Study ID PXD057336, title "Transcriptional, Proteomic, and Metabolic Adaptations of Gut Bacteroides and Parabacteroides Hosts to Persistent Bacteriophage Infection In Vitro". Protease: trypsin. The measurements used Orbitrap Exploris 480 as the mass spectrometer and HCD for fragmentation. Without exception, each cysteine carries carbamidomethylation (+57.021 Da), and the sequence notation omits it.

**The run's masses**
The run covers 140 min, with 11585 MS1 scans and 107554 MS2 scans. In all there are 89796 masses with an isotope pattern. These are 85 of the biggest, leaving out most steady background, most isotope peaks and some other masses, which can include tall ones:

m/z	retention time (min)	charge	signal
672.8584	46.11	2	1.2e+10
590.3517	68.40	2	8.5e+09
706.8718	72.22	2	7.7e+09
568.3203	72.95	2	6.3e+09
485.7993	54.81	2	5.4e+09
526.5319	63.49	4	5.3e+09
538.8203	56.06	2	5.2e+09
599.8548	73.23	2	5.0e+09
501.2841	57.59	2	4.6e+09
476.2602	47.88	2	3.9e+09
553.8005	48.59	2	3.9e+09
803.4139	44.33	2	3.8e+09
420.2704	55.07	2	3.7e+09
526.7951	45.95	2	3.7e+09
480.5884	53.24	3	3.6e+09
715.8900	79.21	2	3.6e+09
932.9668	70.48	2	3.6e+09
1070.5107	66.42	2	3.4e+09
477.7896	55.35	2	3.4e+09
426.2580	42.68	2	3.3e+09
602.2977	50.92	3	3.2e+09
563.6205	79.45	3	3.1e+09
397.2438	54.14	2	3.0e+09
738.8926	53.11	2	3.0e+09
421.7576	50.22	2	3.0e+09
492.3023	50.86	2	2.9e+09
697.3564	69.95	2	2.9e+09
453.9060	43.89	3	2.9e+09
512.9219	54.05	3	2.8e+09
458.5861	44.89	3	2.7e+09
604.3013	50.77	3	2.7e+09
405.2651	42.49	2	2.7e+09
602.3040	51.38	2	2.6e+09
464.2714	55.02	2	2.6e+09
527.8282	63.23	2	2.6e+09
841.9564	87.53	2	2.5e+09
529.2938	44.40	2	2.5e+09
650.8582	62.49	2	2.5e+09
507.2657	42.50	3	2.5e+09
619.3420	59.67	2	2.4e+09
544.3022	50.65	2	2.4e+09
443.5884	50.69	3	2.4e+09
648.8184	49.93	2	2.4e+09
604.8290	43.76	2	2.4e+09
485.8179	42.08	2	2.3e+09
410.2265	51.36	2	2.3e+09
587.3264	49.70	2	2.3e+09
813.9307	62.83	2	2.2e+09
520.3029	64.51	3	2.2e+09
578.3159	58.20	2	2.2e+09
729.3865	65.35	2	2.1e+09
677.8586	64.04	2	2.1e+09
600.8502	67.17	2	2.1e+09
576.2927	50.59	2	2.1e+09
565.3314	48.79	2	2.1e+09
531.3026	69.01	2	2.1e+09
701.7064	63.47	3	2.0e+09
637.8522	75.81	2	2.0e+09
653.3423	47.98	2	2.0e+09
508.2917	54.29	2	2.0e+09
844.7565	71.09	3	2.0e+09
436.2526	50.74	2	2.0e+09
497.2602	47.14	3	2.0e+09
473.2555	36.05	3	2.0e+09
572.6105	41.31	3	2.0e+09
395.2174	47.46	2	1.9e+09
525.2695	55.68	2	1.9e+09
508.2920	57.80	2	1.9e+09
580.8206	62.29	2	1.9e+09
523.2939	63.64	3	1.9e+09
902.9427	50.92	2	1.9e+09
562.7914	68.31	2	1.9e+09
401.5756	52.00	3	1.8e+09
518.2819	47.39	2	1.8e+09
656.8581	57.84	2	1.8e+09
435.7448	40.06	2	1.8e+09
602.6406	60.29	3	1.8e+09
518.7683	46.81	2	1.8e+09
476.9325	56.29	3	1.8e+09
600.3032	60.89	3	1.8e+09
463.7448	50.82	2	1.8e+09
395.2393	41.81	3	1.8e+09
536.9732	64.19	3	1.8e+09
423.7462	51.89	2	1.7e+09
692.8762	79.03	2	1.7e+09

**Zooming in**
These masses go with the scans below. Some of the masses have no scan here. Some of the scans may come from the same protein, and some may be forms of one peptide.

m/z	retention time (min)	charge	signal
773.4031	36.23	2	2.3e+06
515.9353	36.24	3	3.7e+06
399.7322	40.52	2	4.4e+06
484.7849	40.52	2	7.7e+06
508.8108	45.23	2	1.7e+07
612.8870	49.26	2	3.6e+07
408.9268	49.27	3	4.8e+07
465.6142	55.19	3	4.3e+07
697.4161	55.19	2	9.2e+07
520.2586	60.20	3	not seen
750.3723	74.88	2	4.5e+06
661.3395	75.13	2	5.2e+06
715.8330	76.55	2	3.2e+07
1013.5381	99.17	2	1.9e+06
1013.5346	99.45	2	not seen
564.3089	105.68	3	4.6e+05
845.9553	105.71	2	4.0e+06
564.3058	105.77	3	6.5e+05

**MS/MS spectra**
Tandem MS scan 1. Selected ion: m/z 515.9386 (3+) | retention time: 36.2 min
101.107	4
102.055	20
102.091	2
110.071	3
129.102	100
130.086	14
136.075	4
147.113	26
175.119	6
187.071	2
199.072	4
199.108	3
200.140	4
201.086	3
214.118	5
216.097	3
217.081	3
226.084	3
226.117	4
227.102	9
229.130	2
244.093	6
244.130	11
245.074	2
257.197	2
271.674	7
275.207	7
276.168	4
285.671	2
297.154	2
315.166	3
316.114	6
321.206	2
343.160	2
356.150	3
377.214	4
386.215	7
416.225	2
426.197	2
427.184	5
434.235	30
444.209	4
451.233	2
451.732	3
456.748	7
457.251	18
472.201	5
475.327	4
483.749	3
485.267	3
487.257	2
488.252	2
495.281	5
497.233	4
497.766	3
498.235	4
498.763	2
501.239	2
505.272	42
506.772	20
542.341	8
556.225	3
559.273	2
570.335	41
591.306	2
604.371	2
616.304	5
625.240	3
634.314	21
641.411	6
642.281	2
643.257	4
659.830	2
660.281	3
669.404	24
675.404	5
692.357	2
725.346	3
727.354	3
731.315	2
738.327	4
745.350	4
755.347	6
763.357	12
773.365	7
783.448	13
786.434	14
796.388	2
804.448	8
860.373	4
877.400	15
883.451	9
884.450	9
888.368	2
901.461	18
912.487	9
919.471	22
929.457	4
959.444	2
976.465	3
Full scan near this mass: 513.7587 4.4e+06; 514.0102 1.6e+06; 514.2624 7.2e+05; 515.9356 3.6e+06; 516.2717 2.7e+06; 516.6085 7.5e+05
Identified fragments:
175.119 → y1 +R
276.168 → y2 +T
377.214 → y3 +T
434.235 → y4 +G
505.272 → y5 +A
634.314 → y6 +E
763.357 → y7 +E
877.400 → y8 +N
976.465 → y9 +V
386.215 → b3 +TRQ
457.251 → b4 +A
229.130 → b4^2+
570.335 → b5 +I
285.671 → b5^2+
669.404 → b6 +V
783.448 → b7 +N
912.487 → b8 +E
456.748 → b8^2+
416.225 → y4-H2O
487.257 → y5-H2O
616.304 → y6-H2O
745.350 → y7-H2O
860.373 → y8-NH3
959.444 → y9-NH3
542.341 → a5
641.411 → a6
343.160 → internal VNE
472.201 → internal VNEE
102.055 → imm(E)
Proposed peptide: TRQAIVNEEAGTTR
Estimated confidence: 0.99
From: GTPase Der (der, A0A3E4KPI7, Bacteroides intestinalis)

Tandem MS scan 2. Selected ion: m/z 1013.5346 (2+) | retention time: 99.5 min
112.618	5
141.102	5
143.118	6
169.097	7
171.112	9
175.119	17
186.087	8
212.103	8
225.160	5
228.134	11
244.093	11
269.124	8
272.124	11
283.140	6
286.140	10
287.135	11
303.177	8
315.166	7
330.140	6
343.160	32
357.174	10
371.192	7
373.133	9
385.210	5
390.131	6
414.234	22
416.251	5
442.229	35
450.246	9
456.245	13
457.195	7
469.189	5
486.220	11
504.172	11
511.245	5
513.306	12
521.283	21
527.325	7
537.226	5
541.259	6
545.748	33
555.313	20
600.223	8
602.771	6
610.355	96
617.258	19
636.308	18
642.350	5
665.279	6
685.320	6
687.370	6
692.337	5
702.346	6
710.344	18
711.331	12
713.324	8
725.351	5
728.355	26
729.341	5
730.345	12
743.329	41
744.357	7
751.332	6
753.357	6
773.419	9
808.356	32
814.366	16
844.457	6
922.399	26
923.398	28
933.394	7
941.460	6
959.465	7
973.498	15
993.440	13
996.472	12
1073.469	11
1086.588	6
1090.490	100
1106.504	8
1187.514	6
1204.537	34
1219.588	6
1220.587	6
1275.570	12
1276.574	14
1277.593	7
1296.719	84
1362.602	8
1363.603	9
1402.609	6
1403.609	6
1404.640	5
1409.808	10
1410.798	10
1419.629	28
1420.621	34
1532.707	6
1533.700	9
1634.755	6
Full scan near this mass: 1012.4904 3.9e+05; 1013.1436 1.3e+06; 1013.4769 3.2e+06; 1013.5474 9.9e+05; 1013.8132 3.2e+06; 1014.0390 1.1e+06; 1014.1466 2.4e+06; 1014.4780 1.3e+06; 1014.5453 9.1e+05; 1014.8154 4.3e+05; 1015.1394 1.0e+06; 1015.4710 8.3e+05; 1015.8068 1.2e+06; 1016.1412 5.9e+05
Identified fragments:
416.251 → y4
513.306 → y5 +P
610.355 → y6 +P
773.419 → y7 +Y
844.457 → y8 +A
973.498 → y9 +E
1086.588 → y10 +I
1296.719 → y12 +PL
1409.808 → y13 +L
228.134 → b2 +LN
357.174 → b3 +E
486.220 → b4 +E
617.258 → b5 +M
730.345 → b6 +L
469.189 → b4-NH3
713.324 → b6-NH3
702.346 → a6
373.133 → internal NEE
390.131 → internal EEM
504.172 → internal NEEM
687.370 → internal PLIEAY
Proposed peptide: LNEEMLPLIEAYPPPATK
Estimated confidence: 0.99
From: GTPase Der (der, A0A3E4KPI7, Bacteroides intestinalis)
Looks chimeric with: VADGVISTSEM[Oxidation]IGQTLGSANPANGDDAFQR/3 at m/z 1013.14, with b2 171.112, y1 175.119, b3 286.140, y2 303.177, b4 343.160, b5 442.229, y3 450.246, y4 521.283, b6 555.313, y5 636.308, b7 642.350, y6 751.332, y7 808.356, y8 922.399, b10 959.465, y9 993.440, y10 1090.490, b11 1106.504, y11 1204.537, b12 1219.588, y12 1275.570, y13 1362.602, y14 1419.629, y15 1532.707

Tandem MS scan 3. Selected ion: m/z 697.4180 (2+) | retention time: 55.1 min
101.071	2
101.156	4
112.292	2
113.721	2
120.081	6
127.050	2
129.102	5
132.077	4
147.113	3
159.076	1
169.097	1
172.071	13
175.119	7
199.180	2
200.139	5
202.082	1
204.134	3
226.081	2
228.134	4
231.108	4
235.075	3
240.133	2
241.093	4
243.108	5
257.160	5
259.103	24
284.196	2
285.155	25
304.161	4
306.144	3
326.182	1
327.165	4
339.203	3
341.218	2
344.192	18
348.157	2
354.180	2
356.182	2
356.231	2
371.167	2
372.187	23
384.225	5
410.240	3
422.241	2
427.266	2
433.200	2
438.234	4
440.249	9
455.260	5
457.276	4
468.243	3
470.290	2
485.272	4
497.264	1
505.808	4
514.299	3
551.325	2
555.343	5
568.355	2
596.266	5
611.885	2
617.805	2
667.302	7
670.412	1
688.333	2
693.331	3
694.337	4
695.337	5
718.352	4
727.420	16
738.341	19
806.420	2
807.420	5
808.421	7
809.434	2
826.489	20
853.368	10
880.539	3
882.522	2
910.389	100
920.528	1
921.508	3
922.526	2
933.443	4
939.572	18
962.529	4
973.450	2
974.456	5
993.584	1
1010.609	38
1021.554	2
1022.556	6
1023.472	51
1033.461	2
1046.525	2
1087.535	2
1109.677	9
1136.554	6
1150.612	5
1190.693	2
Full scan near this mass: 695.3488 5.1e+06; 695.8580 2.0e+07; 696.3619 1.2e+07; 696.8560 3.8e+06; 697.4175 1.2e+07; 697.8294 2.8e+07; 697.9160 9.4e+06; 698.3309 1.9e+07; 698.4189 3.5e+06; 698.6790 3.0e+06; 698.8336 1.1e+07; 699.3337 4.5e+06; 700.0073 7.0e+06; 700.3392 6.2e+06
Identified fragments:
147.113 → y1 +K
204.134 → y2 +G
514.299 → y5 +PNV
727.420 → y7 +GR
826.489 → y8 +V
939.572 → y9 +I
470.290 → y9^2+
1010.609 → y10 +A
505.808 → y10^2+
1109.677 → y11 +V
555.343 → y11^2+
611.885 → y12^2+ +L
172.071 → b2 +GN
285.155 → b3 +L
384.225 → b4 +V
455.260 → b5 +A
880.539 → b9
1190.693 → b12 +PNV
129.102 → y1-H2O
993.584 → y10-NH3
438.234 → b5-NH3
257.160 → a3
356.231 → a4
427.266 → a5
284.196 → internal LVA
341.218 → internal AIVG
Proposed peptide: GNLVAIVGRPNVGK
Estimated confidence: 0.90
Next best: GNIVAIVGRPNVGK 0.10
From: GTPase Der (der, A0A3E4KPI7, Bacteroides intestinalis)
Looks chimeric with: GSNLIGDAAYEER/2 at m/z 697.83, with y1 175.119, b3 259.103, y2 304.161, b4 372.187, y3 433.200, b5 485.272, y4 596.266, y5 667.302, y6 738.341, y7 853.368, y8 910.389, y9 1023.472, y10 1136.554

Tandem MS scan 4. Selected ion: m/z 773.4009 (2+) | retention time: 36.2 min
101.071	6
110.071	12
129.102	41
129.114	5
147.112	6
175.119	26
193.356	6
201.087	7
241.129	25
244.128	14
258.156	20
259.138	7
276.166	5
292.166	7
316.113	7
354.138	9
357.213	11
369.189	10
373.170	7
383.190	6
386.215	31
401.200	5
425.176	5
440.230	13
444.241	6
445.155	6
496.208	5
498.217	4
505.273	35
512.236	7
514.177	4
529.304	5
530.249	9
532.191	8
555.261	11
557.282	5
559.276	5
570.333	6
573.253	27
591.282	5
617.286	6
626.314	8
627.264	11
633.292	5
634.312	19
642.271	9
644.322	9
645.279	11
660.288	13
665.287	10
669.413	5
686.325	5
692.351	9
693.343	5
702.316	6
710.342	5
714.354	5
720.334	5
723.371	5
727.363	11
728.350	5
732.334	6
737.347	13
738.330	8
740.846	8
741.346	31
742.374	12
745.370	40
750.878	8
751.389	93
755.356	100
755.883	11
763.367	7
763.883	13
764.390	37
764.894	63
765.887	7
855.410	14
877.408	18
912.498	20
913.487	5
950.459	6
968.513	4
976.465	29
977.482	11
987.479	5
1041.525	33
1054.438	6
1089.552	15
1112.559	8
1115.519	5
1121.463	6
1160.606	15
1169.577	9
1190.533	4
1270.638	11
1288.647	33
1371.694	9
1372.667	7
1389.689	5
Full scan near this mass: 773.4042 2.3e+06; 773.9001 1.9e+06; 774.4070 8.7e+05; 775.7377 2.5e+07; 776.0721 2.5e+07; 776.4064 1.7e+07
Same neutral mass as scan 1, in a different charge state and at about the same time. Recurring here: scan 1's b8, y1, y2, y5, y6, y7, y8 and y9.
Identified fragments:
175.119 → y1 +R
276.166 → y2 +T
505.273 → y5 +AGT
634.312 → y6 +E
763.367 → y7 +E
877.408 → y8 +N
976.465 → y9 +V
1089.552 → y10 +I
1160.606 → y11 +A
1288.647 → y12 +Q
258.156 → b2 +TR
386.215 → b3 +Q
570.333 → b5 +AI
669.413 → b6 +V
912.498 → b8 +NE
1041.525 → b9 +E
1112.559 → b10 +A
1169.577 → b11 +G
1270.638 → b12 +T
1371.694 → b13 +T
259.138 → y2-NH3
617.286 → y6-NH3
373.170 → y7-H2O^2+
714.354 → y13-NH3^2+
241.129 → b2-NH3
369.189 → b3-NH3
440.230 → b4-NH3
764.390 → precursor-H2O^2+
764.894 → precursor-NH3^2+
101.071 → imm(Q)
129.114 → imm(R)
Proposed peptide: TRQAIVNEEAGTTR
Estimated confidence: 0.99
From: GTPase Der (der, A0A3E4KPI7, Bacteroides intestinalis)

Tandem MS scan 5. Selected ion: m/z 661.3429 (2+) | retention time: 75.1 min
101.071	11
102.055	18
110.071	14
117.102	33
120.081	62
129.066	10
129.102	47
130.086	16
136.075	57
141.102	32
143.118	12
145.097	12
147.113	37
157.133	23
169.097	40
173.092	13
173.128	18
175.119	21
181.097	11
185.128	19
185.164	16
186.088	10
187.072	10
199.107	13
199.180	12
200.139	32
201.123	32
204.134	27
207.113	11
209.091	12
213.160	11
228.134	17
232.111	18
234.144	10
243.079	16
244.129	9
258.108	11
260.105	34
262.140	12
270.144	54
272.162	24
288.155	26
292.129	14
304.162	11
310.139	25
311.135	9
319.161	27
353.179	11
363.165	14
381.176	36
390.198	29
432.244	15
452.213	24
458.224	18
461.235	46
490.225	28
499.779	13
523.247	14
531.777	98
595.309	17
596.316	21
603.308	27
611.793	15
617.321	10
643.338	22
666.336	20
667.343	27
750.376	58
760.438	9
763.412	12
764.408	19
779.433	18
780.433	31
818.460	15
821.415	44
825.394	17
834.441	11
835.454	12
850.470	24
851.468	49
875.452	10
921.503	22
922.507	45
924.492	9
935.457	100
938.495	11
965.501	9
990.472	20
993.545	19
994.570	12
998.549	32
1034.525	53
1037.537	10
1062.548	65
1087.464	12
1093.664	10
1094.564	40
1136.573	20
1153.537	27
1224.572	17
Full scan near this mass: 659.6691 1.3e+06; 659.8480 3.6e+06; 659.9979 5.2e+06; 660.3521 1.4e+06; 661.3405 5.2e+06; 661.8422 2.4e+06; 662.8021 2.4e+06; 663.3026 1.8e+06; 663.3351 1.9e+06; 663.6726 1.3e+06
Identified fragments:
175.119 → y1 +R
304.162 → y2 +E
490.225 → y4 +GE
603.308 → y5 +I
750.376 → y6 +F
821.415 → y7 +A
935.457 → y8 +N
1034.525 → y9 +V
288.155 → b3 +SSI
270.144 → b3-H2O
102.055 → imm(E)
120.081 → imm(F)
Proposed peptide: SSIVNAFIGEER
Estimated confidence: 0.99
From: GTPase Der (der, A0A3E4KPI7, Bacteroides intestinalis)

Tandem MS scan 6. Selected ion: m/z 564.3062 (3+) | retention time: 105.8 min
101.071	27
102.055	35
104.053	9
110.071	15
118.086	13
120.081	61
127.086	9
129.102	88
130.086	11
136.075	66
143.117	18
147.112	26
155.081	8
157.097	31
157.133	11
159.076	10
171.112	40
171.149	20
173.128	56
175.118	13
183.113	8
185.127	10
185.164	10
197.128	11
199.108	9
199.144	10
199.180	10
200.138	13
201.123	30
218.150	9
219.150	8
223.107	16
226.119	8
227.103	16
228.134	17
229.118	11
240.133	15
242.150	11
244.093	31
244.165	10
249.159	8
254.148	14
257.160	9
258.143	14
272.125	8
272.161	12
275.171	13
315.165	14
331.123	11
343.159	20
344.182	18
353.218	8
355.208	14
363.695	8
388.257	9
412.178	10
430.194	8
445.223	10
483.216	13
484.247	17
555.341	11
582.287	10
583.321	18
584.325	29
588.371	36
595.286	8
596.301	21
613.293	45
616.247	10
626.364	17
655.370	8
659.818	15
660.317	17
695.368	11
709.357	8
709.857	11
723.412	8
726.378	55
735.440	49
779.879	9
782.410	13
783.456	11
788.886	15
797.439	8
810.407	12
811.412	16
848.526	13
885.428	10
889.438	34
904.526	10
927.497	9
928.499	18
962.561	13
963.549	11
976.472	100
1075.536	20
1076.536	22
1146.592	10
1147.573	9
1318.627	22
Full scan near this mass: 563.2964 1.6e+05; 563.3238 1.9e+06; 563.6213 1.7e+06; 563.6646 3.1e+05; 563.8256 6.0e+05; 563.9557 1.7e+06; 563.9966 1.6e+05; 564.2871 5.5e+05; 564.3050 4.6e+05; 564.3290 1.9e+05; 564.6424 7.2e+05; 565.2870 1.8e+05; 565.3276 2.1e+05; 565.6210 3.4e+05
Identified fragments:
147.112 → y1 +K
275.171 → y2 +Q
388.257 → y3 +I
588.371 → y5 +SL
735.440 → y6 +F
848.526 → y7 +I
962.561 → y8 +N
157.097 → b2 +GV
130.086 → y1-NH3
257.160 → y2-H2O
483.216 → b5-H2O
129.102 → a2
258.143 → a3
331.123 → internal SQD
343.159 → internal DLN
101.071 → imm(Q)
102.055 → imm(E)
120.081 → imm(F)
Proposed peptide: GVESQDLNIFSLIQK
Estimated confidence: 0.99
From: GTPase Der (der, A0A3E4KPI7, Bacteroides intestinalis)
Looks chimeric with: IGTVGDAVSYIEEHAK/3 at m/z 563.62, with b2 171.112, y2 218.150, b3 272.161, y3 355.208, y4 484.247, y5 613.293, y6 726.378, y7 889.438, y8 976.472, y9 1075.536, y12 1318.627

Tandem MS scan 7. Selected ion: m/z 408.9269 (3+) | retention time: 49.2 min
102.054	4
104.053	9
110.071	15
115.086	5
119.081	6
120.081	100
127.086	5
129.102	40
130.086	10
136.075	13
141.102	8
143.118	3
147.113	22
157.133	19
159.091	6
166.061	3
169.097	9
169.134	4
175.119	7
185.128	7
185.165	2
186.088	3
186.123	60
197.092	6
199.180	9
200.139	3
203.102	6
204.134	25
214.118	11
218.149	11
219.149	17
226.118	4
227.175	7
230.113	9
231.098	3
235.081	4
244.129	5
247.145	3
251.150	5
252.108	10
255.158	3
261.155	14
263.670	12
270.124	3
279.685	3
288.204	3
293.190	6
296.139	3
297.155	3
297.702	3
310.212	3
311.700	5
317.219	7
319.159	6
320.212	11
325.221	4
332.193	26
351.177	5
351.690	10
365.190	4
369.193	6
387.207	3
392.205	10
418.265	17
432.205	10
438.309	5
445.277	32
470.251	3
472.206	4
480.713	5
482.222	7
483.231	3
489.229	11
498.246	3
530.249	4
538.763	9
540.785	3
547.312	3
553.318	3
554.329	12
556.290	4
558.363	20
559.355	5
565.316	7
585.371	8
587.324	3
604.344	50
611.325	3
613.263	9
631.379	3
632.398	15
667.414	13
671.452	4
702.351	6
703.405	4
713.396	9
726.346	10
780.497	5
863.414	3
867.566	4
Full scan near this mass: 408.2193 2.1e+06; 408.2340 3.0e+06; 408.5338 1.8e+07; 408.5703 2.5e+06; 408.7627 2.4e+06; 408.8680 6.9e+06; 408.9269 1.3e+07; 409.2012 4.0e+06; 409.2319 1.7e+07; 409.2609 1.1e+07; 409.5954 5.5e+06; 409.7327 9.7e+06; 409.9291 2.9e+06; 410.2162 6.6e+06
Identified fragments:
147.113 → y1 +K
261.155 → y2 +N
332.193 → y3 +A
445.277 → y4 +I
558.363 → y5 +L
279.685 → y5^2+
867.566 → y8 +PVL
230.113 → b2 +TQ
554.329 → b5 +KPV
667.414 → b6 +L
780.497 → b7 +L
129.102 → y1-H2O
130.086 → y1-NH3
244.129 → y2-NH3
Proposed peptide: TQKPVLLIANK
Estimated confidence: 0.99
From: GTPase Der (der, A0A3E4KPI7, Bacteroides intestinalis)
Looks chimeric with: FVNHLMYDGK/3 at m/z 408.53, with y2 204.134, b2 247.145, y3 319.159, y4 482.222, b4 498.246, b5 611.325, y5 613.263, y6 726.346

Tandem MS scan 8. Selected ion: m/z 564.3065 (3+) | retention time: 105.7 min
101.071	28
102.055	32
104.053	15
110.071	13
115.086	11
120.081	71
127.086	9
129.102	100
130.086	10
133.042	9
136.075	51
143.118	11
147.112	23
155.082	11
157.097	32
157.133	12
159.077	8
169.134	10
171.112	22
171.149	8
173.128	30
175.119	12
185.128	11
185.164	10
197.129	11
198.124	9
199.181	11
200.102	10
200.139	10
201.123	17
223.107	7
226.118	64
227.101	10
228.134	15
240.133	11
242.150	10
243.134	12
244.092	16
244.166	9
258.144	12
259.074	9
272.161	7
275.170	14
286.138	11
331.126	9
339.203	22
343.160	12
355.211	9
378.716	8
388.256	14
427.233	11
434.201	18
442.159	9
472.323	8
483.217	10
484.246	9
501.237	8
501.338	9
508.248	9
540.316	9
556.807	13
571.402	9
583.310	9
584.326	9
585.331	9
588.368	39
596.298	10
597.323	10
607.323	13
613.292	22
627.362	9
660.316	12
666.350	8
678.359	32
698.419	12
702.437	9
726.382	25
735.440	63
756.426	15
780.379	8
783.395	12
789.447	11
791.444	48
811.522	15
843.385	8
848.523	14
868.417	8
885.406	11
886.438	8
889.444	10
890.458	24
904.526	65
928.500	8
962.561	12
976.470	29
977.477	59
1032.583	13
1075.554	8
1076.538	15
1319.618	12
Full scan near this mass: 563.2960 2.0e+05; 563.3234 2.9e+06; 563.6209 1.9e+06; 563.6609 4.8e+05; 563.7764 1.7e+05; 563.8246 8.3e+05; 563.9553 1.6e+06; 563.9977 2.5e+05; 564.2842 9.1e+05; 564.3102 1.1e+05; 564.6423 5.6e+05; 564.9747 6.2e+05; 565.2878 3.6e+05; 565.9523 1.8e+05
Same precursor as scan 6 and at about the same time. The peaks in common include that scan's b2, y1, y2, y3, y5, y6, y7 and y8.
Identified fragments:
147.112 → y1 +K
275.170 → y2 +Q
388.256 → y3 +I
501.338 → y4 +L
588.368 → y5 +S
735.440 → y6 +F
848.523 → y7 +I
962.561 → y8 +N
157.097 → b2 +GV
286.138 → b3 +E
501.237 → b5 +SQ
843.385 → b8 +DLN
130.086 → y1-NH3
483.217 → b5-H2O
129.102 → a2
258.144 → a3
331.126 → internal SQD
343.160 → internal DLN
101.071 → imm(Q)
102.055 → imm(E)
120.081 → imm(F)
Proposed peptide: GVESQDLNIFSLIQK
Estimated confidence: 0.99
From: GTPase Der (der, A0A3E4KPI7, Bacteroides intestinalis)
Looks chimeric with: IGTVGDAVSYIEEHAK/3 at m/z 563.62, with b2 171.112, b3 272.161, y3 355.211, y5 613.292, y7 889.444, y8 976.470

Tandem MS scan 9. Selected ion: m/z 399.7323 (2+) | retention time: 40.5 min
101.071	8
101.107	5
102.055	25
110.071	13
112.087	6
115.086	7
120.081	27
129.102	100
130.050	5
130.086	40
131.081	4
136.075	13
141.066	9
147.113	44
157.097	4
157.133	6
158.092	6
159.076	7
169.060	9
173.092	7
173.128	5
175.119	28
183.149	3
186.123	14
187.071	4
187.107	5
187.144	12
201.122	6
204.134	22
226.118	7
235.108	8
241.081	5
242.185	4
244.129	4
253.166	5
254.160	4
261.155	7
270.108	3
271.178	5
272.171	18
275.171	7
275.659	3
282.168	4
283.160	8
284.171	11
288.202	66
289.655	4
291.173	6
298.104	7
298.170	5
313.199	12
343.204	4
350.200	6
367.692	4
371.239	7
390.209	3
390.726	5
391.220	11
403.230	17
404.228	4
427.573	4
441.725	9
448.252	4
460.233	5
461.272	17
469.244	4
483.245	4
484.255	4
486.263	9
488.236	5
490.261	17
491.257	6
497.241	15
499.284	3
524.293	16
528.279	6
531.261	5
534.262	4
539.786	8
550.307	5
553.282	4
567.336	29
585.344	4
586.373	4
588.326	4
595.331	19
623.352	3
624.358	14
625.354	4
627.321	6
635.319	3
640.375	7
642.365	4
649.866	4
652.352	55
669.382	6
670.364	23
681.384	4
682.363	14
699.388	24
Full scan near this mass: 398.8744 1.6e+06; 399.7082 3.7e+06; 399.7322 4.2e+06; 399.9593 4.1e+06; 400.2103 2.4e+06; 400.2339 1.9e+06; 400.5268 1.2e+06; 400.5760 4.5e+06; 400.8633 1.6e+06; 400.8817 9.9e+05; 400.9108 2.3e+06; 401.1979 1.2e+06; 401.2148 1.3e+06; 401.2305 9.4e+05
Identified fragments:
147.113 → y1 +K
204.134 → y2 +G
275.171 → y3 +A
486.263 → y5 +PN
642.365 → y6 +R
699.388 → y7 +G
350.200 → y7^2+
157.097 → b2 +VG
313.199 → b3 +R
524.293 → b5 +PN
595.331 → b6 +A
298.170 → b6^2+
652.352 → b7 +G
130.086 → y1-NH3
186.123 → y2-H2O
187.107 → y2-NH3
469.244 → y5-NH3
682.363 → y7-NH3
289.655 → b6-NH3^2+
635.319 → b7-NH3
129.102 → a2
567.336 → a6
624.358 → a7
390.726 → precursor-H2O^2+
391.220 → precursor-NH3^2+
101.107 → imm(K)
112.087 → imm(R-NH3)
Proposed peptide: VGRPNAGK
Estimated confidence: 0.98
From: GTPase Der (der, A0A3E4KPI7, Bacteroides intestinalis)

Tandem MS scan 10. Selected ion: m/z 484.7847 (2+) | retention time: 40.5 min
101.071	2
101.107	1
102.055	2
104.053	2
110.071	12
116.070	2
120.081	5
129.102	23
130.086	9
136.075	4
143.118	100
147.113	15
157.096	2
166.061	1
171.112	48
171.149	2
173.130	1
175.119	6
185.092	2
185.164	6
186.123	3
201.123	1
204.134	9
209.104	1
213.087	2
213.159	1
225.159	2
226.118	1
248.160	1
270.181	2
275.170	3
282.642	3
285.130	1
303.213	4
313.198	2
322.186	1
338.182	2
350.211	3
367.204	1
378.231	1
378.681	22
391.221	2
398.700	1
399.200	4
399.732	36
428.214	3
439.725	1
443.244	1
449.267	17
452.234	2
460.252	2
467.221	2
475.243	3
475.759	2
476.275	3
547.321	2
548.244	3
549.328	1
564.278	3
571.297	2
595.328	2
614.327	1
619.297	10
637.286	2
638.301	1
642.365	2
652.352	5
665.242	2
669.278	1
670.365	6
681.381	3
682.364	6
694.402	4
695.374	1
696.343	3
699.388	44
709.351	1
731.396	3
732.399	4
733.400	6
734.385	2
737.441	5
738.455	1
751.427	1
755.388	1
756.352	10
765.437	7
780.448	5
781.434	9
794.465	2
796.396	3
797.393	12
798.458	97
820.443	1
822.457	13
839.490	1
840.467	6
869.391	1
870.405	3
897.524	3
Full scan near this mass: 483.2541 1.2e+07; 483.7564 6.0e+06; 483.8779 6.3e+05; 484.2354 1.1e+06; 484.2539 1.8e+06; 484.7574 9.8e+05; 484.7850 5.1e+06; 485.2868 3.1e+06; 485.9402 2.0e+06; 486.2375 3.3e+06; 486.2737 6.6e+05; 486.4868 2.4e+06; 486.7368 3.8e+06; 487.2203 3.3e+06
Compared with scan 9, this peptide measures about 170.10 Da heavier. The two peak together, so the shorter may have broken off the longer in the ion source. Recurring here: scan 9's y1, y2, y3, y6 and y7. Shifted by that mass: scan 9's b5 to 694.402 (b7 here), b6 to 765.437 (b8 here), b7 to 822.457 (b9 here).
Identified fragments:
147.113 → y1 +K
204.134 → y2 +G
275.170 → y3 +A
642.365 → y6 +RPN
699.388 → y7 +G
798.458 → y8 +V
399.732 → y8^2+
897.524 → y9 +V
449.267 → y9^2+
171.112 → b2 +AV
270.181 → b3 +V
694.402 → b7
765.437 → b8 +A
822.457 → b9 +G
129.102 → y1-H2O
130.086 → y1-NH3
186.123 → y2-H2O
682.364 → y7-NH3
781.434 → y8-NH3
391.221 → y8-NH3^2+
143.118 → a2
737.441 → a8
794.465 → a9
476.275 → precursor-NH3^2+
157.096 → internal VG
313.198 → internal VGR
101.107 → imm(K)
Proposed peptide: AVVGRPNAGK
Estimated confidence: 0.99
From: GTPase Der (der, A0A3E4KPI7, Bacteroides intestinalis)

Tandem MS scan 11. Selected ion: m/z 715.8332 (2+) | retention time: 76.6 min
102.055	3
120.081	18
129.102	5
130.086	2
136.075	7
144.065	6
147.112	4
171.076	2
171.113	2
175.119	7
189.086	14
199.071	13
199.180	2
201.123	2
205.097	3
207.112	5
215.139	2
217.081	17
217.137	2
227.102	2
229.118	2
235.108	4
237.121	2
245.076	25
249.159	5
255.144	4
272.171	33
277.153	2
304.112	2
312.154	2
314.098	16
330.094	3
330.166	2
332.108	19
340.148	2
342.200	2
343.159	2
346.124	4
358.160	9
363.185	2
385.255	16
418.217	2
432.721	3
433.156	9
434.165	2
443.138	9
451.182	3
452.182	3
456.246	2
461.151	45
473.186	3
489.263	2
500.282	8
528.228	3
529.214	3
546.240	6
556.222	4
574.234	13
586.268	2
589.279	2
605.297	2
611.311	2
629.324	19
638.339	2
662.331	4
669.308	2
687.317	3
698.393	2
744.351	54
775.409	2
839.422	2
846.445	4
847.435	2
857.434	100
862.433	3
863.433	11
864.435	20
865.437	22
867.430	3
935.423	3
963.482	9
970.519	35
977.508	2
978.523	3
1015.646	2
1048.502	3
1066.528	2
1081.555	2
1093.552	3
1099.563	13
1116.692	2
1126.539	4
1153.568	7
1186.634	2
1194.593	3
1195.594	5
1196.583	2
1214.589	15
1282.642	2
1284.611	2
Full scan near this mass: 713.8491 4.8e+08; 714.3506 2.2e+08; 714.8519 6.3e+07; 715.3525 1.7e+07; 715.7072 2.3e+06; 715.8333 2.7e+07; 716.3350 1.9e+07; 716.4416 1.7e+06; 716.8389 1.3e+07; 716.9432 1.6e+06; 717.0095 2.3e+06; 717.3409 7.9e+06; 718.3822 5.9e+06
Identified fragments:
175.119 → y1 +R
272.171 → y2 +P
385.255 → y3 +I
500.282 → y4 +D
629.324 → y5 +E
744.351 → y6 +D
857.434 → y7 +L
970.519 → y8 +I
1099.563 → y9 +E
1214.589 → y10 +D
217.081 → b2 +DT
332.108 → b3 +D
461.151 → b4 +E
574.234 → b5 +I
687.317 → b6 +L
255.144 → y2-NH3
611.311 → y5-H2O
839.422 → y7-H2O
1081.555 → y9-H2O
1196.583 → y10-H2O
199.071 → b2-H2O
314.098 → b3-H2O
443.138 → b4-H2O
556.222 → b5-H2O
669.308 → b6-H2O
189.086 → a2
304.112 → a3
433.156 → a4
546.240 → a5
201.123 → internal LD-CO
229.118 → internal LD
245.076 → internal DE
340.148 → internal DEI-H2O
342.200 → internal ILD
346.124 → internal TDE
358.160 → internal DEI
473.186 → internal LDED
102.055 → imm(E)
Proposed peptide: DTDEILDEDIPR
Estimated confidence: 0.99
From: GTPase Der (der, A0A3E4KPI7, Bacteroides intestinalis)
Looks chimeric with: FGTYGDAMLITDK/2 at m/z 716.34, with y1 147.112, b2 205.097, y3 363.185, y9 963.482, y10 1126.539, y12 1284.611

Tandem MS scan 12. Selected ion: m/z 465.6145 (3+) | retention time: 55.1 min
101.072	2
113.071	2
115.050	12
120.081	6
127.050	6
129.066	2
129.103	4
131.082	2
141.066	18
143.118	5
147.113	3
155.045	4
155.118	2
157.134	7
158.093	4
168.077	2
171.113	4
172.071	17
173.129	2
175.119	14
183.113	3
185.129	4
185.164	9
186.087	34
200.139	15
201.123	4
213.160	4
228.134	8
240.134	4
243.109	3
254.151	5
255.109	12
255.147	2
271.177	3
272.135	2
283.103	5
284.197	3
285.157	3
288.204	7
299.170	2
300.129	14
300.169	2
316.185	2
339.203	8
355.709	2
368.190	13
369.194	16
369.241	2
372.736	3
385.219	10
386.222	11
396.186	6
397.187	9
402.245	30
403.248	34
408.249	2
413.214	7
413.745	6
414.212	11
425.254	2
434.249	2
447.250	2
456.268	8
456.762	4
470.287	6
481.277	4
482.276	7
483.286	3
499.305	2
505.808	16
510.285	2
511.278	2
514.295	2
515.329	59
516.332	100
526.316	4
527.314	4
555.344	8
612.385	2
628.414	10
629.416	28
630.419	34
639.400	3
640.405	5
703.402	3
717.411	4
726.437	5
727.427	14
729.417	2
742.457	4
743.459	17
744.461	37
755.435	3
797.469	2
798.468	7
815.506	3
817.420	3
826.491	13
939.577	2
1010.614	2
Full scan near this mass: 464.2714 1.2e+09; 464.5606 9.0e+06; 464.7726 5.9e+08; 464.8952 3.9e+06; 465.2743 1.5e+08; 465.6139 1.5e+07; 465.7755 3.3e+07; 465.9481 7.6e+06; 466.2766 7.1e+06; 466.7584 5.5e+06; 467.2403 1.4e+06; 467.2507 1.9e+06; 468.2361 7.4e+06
Identified fragments:
147.113 → y1 +K
514.295 → y5
727.427 → y7 +GR
826.491 → y8 +V
413.745 → y8^2+
939.577 → y9 +I
470.287 → y9^2+
1010.614 → y10 +A
505.808 → y10^2+
555.344 → y11^2+ +V
172.071 → b2 +GN
285.157 → b3 +L
129.103 → y1-H2O
155.045 → b2-NH3
Proposed peptide: GNLVAIVGRPNVGK at M+1
Estimated confidence: 0.80
Next best: GNIVAIVGRPNVGK at M+1 0.10
From: GTPase Der (der, A0A3E4KPI7, Bacteroides intestinalis)

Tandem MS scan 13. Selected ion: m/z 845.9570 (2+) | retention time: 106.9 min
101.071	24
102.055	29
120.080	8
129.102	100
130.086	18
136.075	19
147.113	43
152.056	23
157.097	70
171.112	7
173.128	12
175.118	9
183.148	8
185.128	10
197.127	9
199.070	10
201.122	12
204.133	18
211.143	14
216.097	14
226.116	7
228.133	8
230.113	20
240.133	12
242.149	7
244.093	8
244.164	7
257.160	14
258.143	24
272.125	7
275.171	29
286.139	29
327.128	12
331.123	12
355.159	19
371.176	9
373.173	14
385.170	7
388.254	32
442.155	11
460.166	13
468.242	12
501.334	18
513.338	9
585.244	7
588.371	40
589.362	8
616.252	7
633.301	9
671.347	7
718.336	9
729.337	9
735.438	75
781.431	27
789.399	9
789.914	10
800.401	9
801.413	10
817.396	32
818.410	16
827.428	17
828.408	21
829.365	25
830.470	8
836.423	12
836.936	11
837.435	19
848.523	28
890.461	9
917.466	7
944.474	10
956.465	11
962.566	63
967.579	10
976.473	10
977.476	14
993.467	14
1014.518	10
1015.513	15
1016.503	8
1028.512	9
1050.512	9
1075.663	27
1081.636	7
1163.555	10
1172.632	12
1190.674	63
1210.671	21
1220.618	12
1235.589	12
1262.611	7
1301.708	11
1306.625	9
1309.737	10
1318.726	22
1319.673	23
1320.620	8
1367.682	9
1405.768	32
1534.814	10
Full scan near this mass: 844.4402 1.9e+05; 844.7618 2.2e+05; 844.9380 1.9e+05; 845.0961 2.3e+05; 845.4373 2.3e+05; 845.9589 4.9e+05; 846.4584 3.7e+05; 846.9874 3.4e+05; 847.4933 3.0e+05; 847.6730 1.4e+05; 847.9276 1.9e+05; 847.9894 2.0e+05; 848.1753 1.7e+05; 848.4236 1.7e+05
Same neutral mass as scan 8, in a different charge state. Shared peaks include that scan's y1, y2, y3, y4, y5, y6, y7 and y8.
Identified fragments:
147.113 → y1 +K
275.171 → y2 +Q
388.254 → y3 +I
501.334 → y4 +L
588.371 → y5 +S
735.438 → y6 +F
848.523 → y7 +I
962.566 → y8 +N
1190.674 → y10 +DL
1318.726 → y11 +Q
1405.768 → y12 +S
1534.814 → y13 +E
157.097 → b2 +GV
286.139 → b3 +E
373.173 → b4 +S
616.252 → b6 +QD
729.337 → b7 +L
956.465 → b9 +NI
130.086 → y1-NH3
257.160 → y2-H2O
1301.708 → y11-NH3
355.159 → b4-H2O
129.102 → a2
258.143 → a3
837.435 → precursor-NH3^2+
173.128 → internal SL-CO
201.122 → internal SL
216.097 → internal SQ
228.133 → internal LN
242.149 → internal IQ
244.093 → internal QD
331.123 → internal SQD
460.166 → internal ESQD
101.071 → imm(Q)
102.055 → imm(E)
120.080 → imm(F)
Proposed peptide: GVESQDLNIFSLIQK
Estimated confidence: 0.99
From: GTPase Der (der, A0A3E4KPI7, Bacteroides intestinalis)

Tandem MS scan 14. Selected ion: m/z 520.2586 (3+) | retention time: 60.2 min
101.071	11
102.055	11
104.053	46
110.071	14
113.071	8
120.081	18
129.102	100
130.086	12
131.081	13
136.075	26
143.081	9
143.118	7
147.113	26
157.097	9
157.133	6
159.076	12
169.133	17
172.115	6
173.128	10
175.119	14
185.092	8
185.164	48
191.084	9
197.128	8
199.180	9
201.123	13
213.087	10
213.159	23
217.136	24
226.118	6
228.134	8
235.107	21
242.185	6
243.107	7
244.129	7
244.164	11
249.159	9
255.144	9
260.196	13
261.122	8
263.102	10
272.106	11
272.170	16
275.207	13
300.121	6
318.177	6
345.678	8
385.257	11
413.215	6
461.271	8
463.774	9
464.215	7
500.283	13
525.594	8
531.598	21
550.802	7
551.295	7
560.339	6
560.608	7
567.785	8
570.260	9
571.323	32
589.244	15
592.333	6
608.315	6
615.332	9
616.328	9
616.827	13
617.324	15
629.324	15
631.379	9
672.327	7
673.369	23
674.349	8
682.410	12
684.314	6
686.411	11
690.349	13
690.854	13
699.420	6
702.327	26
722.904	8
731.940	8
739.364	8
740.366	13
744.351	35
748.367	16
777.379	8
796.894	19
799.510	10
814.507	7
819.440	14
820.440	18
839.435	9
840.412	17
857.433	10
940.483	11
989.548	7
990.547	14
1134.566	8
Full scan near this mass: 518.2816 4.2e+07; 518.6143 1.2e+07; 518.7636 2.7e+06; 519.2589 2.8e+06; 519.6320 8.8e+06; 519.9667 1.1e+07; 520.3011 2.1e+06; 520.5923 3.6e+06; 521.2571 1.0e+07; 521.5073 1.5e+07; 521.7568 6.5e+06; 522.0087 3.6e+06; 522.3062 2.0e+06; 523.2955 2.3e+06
Against scan 11, this peptide measures about 128.10 Da heavier. The peaks in common include that scan's y1, y2, y3, y4, y5, y6 and y7. Shifted by that mass: that scan's b4 to 589.244 (b5 here), b5 to 702.327 (b6 here).
Identified fragments:
175.119 → y1 +R
272.170 → y2 +P
385.257 → y3 +I
500.283 → y4 +D
629.324 → y5 +E
744.351 → y6 +D
857.433 → y7 +L
244.129 → b2 +KD
589.244 → b5 +TDE
702.327 → b6 +I
255.144 → y2-NH3
840.412 → y7-NH3
226.118 → b2-H2O
684.314 → b6-H2O
102.055 → imm(E)
Proposed peptide: KDTDEILDEDIPR
Estimated confidence: 0.99
From: GTPase Der (der, A0A3E4KPI7, Bacteroides intestinalis)
Looks chimeric with: IVINQGLGMAVADKK/3 at m/z 519.63, with y1 147.113, b2 213.159, y2 275.207, y4 461.271, y5 560.339, y6 631.379, y8 819.440, y10 989.548

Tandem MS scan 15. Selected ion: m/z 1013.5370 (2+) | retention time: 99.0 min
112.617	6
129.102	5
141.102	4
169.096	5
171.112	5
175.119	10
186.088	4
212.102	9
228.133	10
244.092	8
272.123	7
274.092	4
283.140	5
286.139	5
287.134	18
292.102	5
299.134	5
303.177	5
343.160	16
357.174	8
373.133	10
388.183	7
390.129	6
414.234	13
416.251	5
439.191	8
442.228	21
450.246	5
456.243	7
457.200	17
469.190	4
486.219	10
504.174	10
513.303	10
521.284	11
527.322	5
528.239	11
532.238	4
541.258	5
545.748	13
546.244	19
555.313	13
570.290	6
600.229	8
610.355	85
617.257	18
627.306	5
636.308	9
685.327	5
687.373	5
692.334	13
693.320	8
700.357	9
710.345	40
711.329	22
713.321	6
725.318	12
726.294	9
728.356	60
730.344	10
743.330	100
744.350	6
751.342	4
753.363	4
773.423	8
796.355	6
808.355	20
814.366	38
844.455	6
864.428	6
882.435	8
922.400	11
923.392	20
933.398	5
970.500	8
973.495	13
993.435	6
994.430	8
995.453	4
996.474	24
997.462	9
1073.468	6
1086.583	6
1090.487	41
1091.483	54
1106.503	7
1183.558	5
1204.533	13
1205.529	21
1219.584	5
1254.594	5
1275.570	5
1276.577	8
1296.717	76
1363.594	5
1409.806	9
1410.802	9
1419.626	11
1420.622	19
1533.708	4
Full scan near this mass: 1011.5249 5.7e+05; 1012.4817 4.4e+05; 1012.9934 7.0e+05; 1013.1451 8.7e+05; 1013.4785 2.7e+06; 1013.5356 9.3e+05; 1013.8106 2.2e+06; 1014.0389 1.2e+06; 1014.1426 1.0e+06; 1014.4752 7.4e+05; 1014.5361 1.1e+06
Same precursor as scan 2 and at about the same time. The peaks in common include scan 2's y5, y6, y7, y8, y9, y10, y12 and y13.
Identified fragments:
416.251 → y4
513.303 → y5 +P
610.355 → y6 +P
773.423 → y7 +Y
844.455 → y8 +A
973.495 → y9 +E
1086.583 → y10 +I
1296.717 → y12 +PL
1409.806 → y13 +L
228.133 → b2 +LN
357.174 → b3 +E
486.219 → b4 +E
617.257 → b5 +M
730.344 → b6 +L
129.102 → y1-H2O
469.190 → b4-NH3
600.229 → b5-NH3
713.321 → b6-NH3
373.133 → internal NEE
504.174 → internal NEEM
687.373 → internal PLIEAY
1410.802 → y13 isotope
Proposed peptide: LNEEMLPLIEAYPPPATK
Estimated confidence: 0.90
From: GTPase Der (der, A0A3E4KPI7, Bacteroides intestinalis)
Looks chimeric with: VADGVISTSEM[Oxidation]IGQTLGSANPANGDDAFQR/3 at m/z 1013.14, with b2 171.112, y1 175.119, b3 286.139, y2 303.177, b4 343.160, b5 442.228, y3 450.246, y4 521.284, b6 555.313, y5 636.308, y7 808.355, y8 922.400, y9 993.435, y10 1090.487, b11 1106.503, y11 1204.533, b12 1219.584, y12 1275.570, y14 1419.626

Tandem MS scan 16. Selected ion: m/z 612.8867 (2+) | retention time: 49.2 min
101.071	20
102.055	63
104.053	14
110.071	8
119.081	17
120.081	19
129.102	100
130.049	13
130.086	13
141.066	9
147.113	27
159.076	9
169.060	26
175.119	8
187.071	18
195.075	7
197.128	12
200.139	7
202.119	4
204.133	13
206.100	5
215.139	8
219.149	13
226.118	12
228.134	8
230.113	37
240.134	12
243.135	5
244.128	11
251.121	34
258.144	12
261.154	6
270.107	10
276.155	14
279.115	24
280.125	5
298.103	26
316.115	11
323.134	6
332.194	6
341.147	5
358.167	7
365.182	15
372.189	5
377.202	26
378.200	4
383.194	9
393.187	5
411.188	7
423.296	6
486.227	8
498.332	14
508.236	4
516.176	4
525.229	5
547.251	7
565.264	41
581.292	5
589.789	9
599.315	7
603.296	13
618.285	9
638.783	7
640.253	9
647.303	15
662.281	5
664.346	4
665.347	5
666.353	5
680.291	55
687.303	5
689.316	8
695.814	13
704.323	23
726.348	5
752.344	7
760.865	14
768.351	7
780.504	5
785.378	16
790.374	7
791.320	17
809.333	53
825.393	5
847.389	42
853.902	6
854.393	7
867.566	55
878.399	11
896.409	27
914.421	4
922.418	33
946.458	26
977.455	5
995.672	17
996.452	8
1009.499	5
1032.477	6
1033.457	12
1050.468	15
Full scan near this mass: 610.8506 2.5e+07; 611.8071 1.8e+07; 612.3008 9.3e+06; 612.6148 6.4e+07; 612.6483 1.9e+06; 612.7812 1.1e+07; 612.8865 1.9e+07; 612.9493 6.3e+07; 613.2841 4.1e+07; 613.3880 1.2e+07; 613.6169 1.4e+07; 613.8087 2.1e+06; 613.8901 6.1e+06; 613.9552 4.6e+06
The same neutral mass as scan 7, at another charge and at about the same time. Shared peaks include scan 7's b2, b7, y1, y2, y3 and y8.
Identified fragments:
147.113 → y1 +K
261.154 → y2 +N
332.194 → y3 +A
867.566 → y8
995.672 → y9 +K
498.332 → y9^2+
230.113 → b2 +TQ
780.504 → b7
129.102 → y1-H2O
130.086 → y1-NH3
244.128 → y2-NH3
202.119 → a2
101.071 → imm(Q)
Proposed peptide: TQKPVLLIANK
Estimated confidence: 0.90
From: GTPase Der (der, A0A3E4KPI7, Bacteroides intestinalis)
Looks chimeric with: EGELNDKQLEDGMTEK/3 at m/z 612.62, with b2 187.071, y2 276.155, b3 316.115, y3 377.202, y5 565.264, y6 680.291, y7 809.333, b8 914.421, y8 922.418

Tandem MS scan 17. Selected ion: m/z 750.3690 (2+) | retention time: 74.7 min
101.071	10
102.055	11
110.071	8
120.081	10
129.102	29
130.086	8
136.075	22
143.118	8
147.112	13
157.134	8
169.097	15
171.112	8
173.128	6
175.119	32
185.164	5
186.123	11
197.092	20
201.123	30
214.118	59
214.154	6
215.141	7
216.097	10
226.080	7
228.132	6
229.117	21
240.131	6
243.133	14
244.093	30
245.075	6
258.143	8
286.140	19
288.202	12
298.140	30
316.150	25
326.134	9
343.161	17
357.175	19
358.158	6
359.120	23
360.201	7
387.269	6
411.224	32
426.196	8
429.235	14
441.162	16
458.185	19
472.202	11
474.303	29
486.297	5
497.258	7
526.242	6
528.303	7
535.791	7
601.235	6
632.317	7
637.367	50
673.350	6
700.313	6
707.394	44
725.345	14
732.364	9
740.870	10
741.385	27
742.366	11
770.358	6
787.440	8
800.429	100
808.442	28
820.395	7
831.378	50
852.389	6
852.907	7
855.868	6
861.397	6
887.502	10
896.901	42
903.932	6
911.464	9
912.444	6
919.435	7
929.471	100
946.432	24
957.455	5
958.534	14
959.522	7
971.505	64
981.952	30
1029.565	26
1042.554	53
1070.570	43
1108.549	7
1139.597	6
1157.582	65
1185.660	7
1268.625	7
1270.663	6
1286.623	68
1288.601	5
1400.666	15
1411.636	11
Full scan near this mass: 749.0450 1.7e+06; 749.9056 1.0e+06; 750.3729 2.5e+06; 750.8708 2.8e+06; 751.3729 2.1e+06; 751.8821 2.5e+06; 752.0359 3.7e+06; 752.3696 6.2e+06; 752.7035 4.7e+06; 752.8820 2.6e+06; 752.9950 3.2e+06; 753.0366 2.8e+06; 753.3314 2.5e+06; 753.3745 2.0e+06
Identified fragments:
175.119 → y1 +R
288.202 → y2 +I
387.269 → y3 +V
474.303 → y4 +S
637.367 → y5 +Y
800.429 → y6 +Y
929.471 → y7 +E
1042.554 → y8 +L
1157.582 → y9 +D
1286.623 → y10 +E
1400.666 → y11 +N
214.118 → b2 +VN
343.161 → b3 +E
458.185 → b4 +D
700.313 → b6 +LE
911.464 → y7-H2O
912.444 → y7-NH3
197.092 → b2-NH3
326.134 → b3-NH3
441.162 → b4-NH3
186.123 → a2
358.158 → internal EDL
359.120 → internal NED
472.202 → internal NEDL
102.055 → imm(E)
136.075 → imm(Y)
Proposed peptide: VNEDLEYYSVIR
Estimated confidence: 0.99
From: GTPase Der (der, A0A3E4KPI7, Bacteroides intestinalis)
Looks chimeric with: DLSIVYTPLHGAGR/2 at m/z 749.90, with b2 229.117, b3 316.150, y4 360.201, b4 429.235, y5 497.258, b5 528.303, y7 707.394, y8 808.442, y9 971.505, y10 1070.570

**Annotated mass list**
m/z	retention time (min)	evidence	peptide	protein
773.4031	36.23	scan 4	TRQAIVNEEAGTTR	der
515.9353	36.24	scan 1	TRQAIVNEEAGTTR	der
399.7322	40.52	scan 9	VGRPNAGK	der
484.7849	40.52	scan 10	AVVGRPNAGK	der
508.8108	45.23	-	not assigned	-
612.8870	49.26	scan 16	TQKPVLLIANK	der
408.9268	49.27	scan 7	TQKPVLLIANK	der
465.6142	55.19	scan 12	GNLVAIVGRPNVGK at M+1 (I or L uncertain)	der
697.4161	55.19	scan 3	GNLVAIVGRPNVGK	der
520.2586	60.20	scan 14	KDTDEILDEDIPR	der
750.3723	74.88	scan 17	VNEDLEYYSVIR	der
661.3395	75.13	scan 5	SSIVNAFIGEER	der
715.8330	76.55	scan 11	DTDEILDEDIPR	der
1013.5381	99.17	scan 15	LNEEMLPLIEAYPPPATK	der
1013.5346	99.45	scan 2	LNEEMLPLIEAYPPPATK	der
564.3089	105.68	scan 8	GVESQDLNIFSLIQK	der
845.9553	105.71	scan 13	GVESQDLNIFSLIQK	der
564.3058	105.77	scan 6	GVESQDLNIFSLIQK	der

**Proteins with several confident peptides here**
- Scans 1, 2, 3, 4, 5, 6, 7, 8, 9, 10, 11, 12, 13, 14, 15, 16 and 17: 11 peptides of GTPase Der (der, A0A3E4KPI7, Bacteroides intestinalis). These scans cover residues 2-15, 25-38, 110-120, 165-177, 179-200, 239-250, 270-284 and 360-377 of its 437 residues.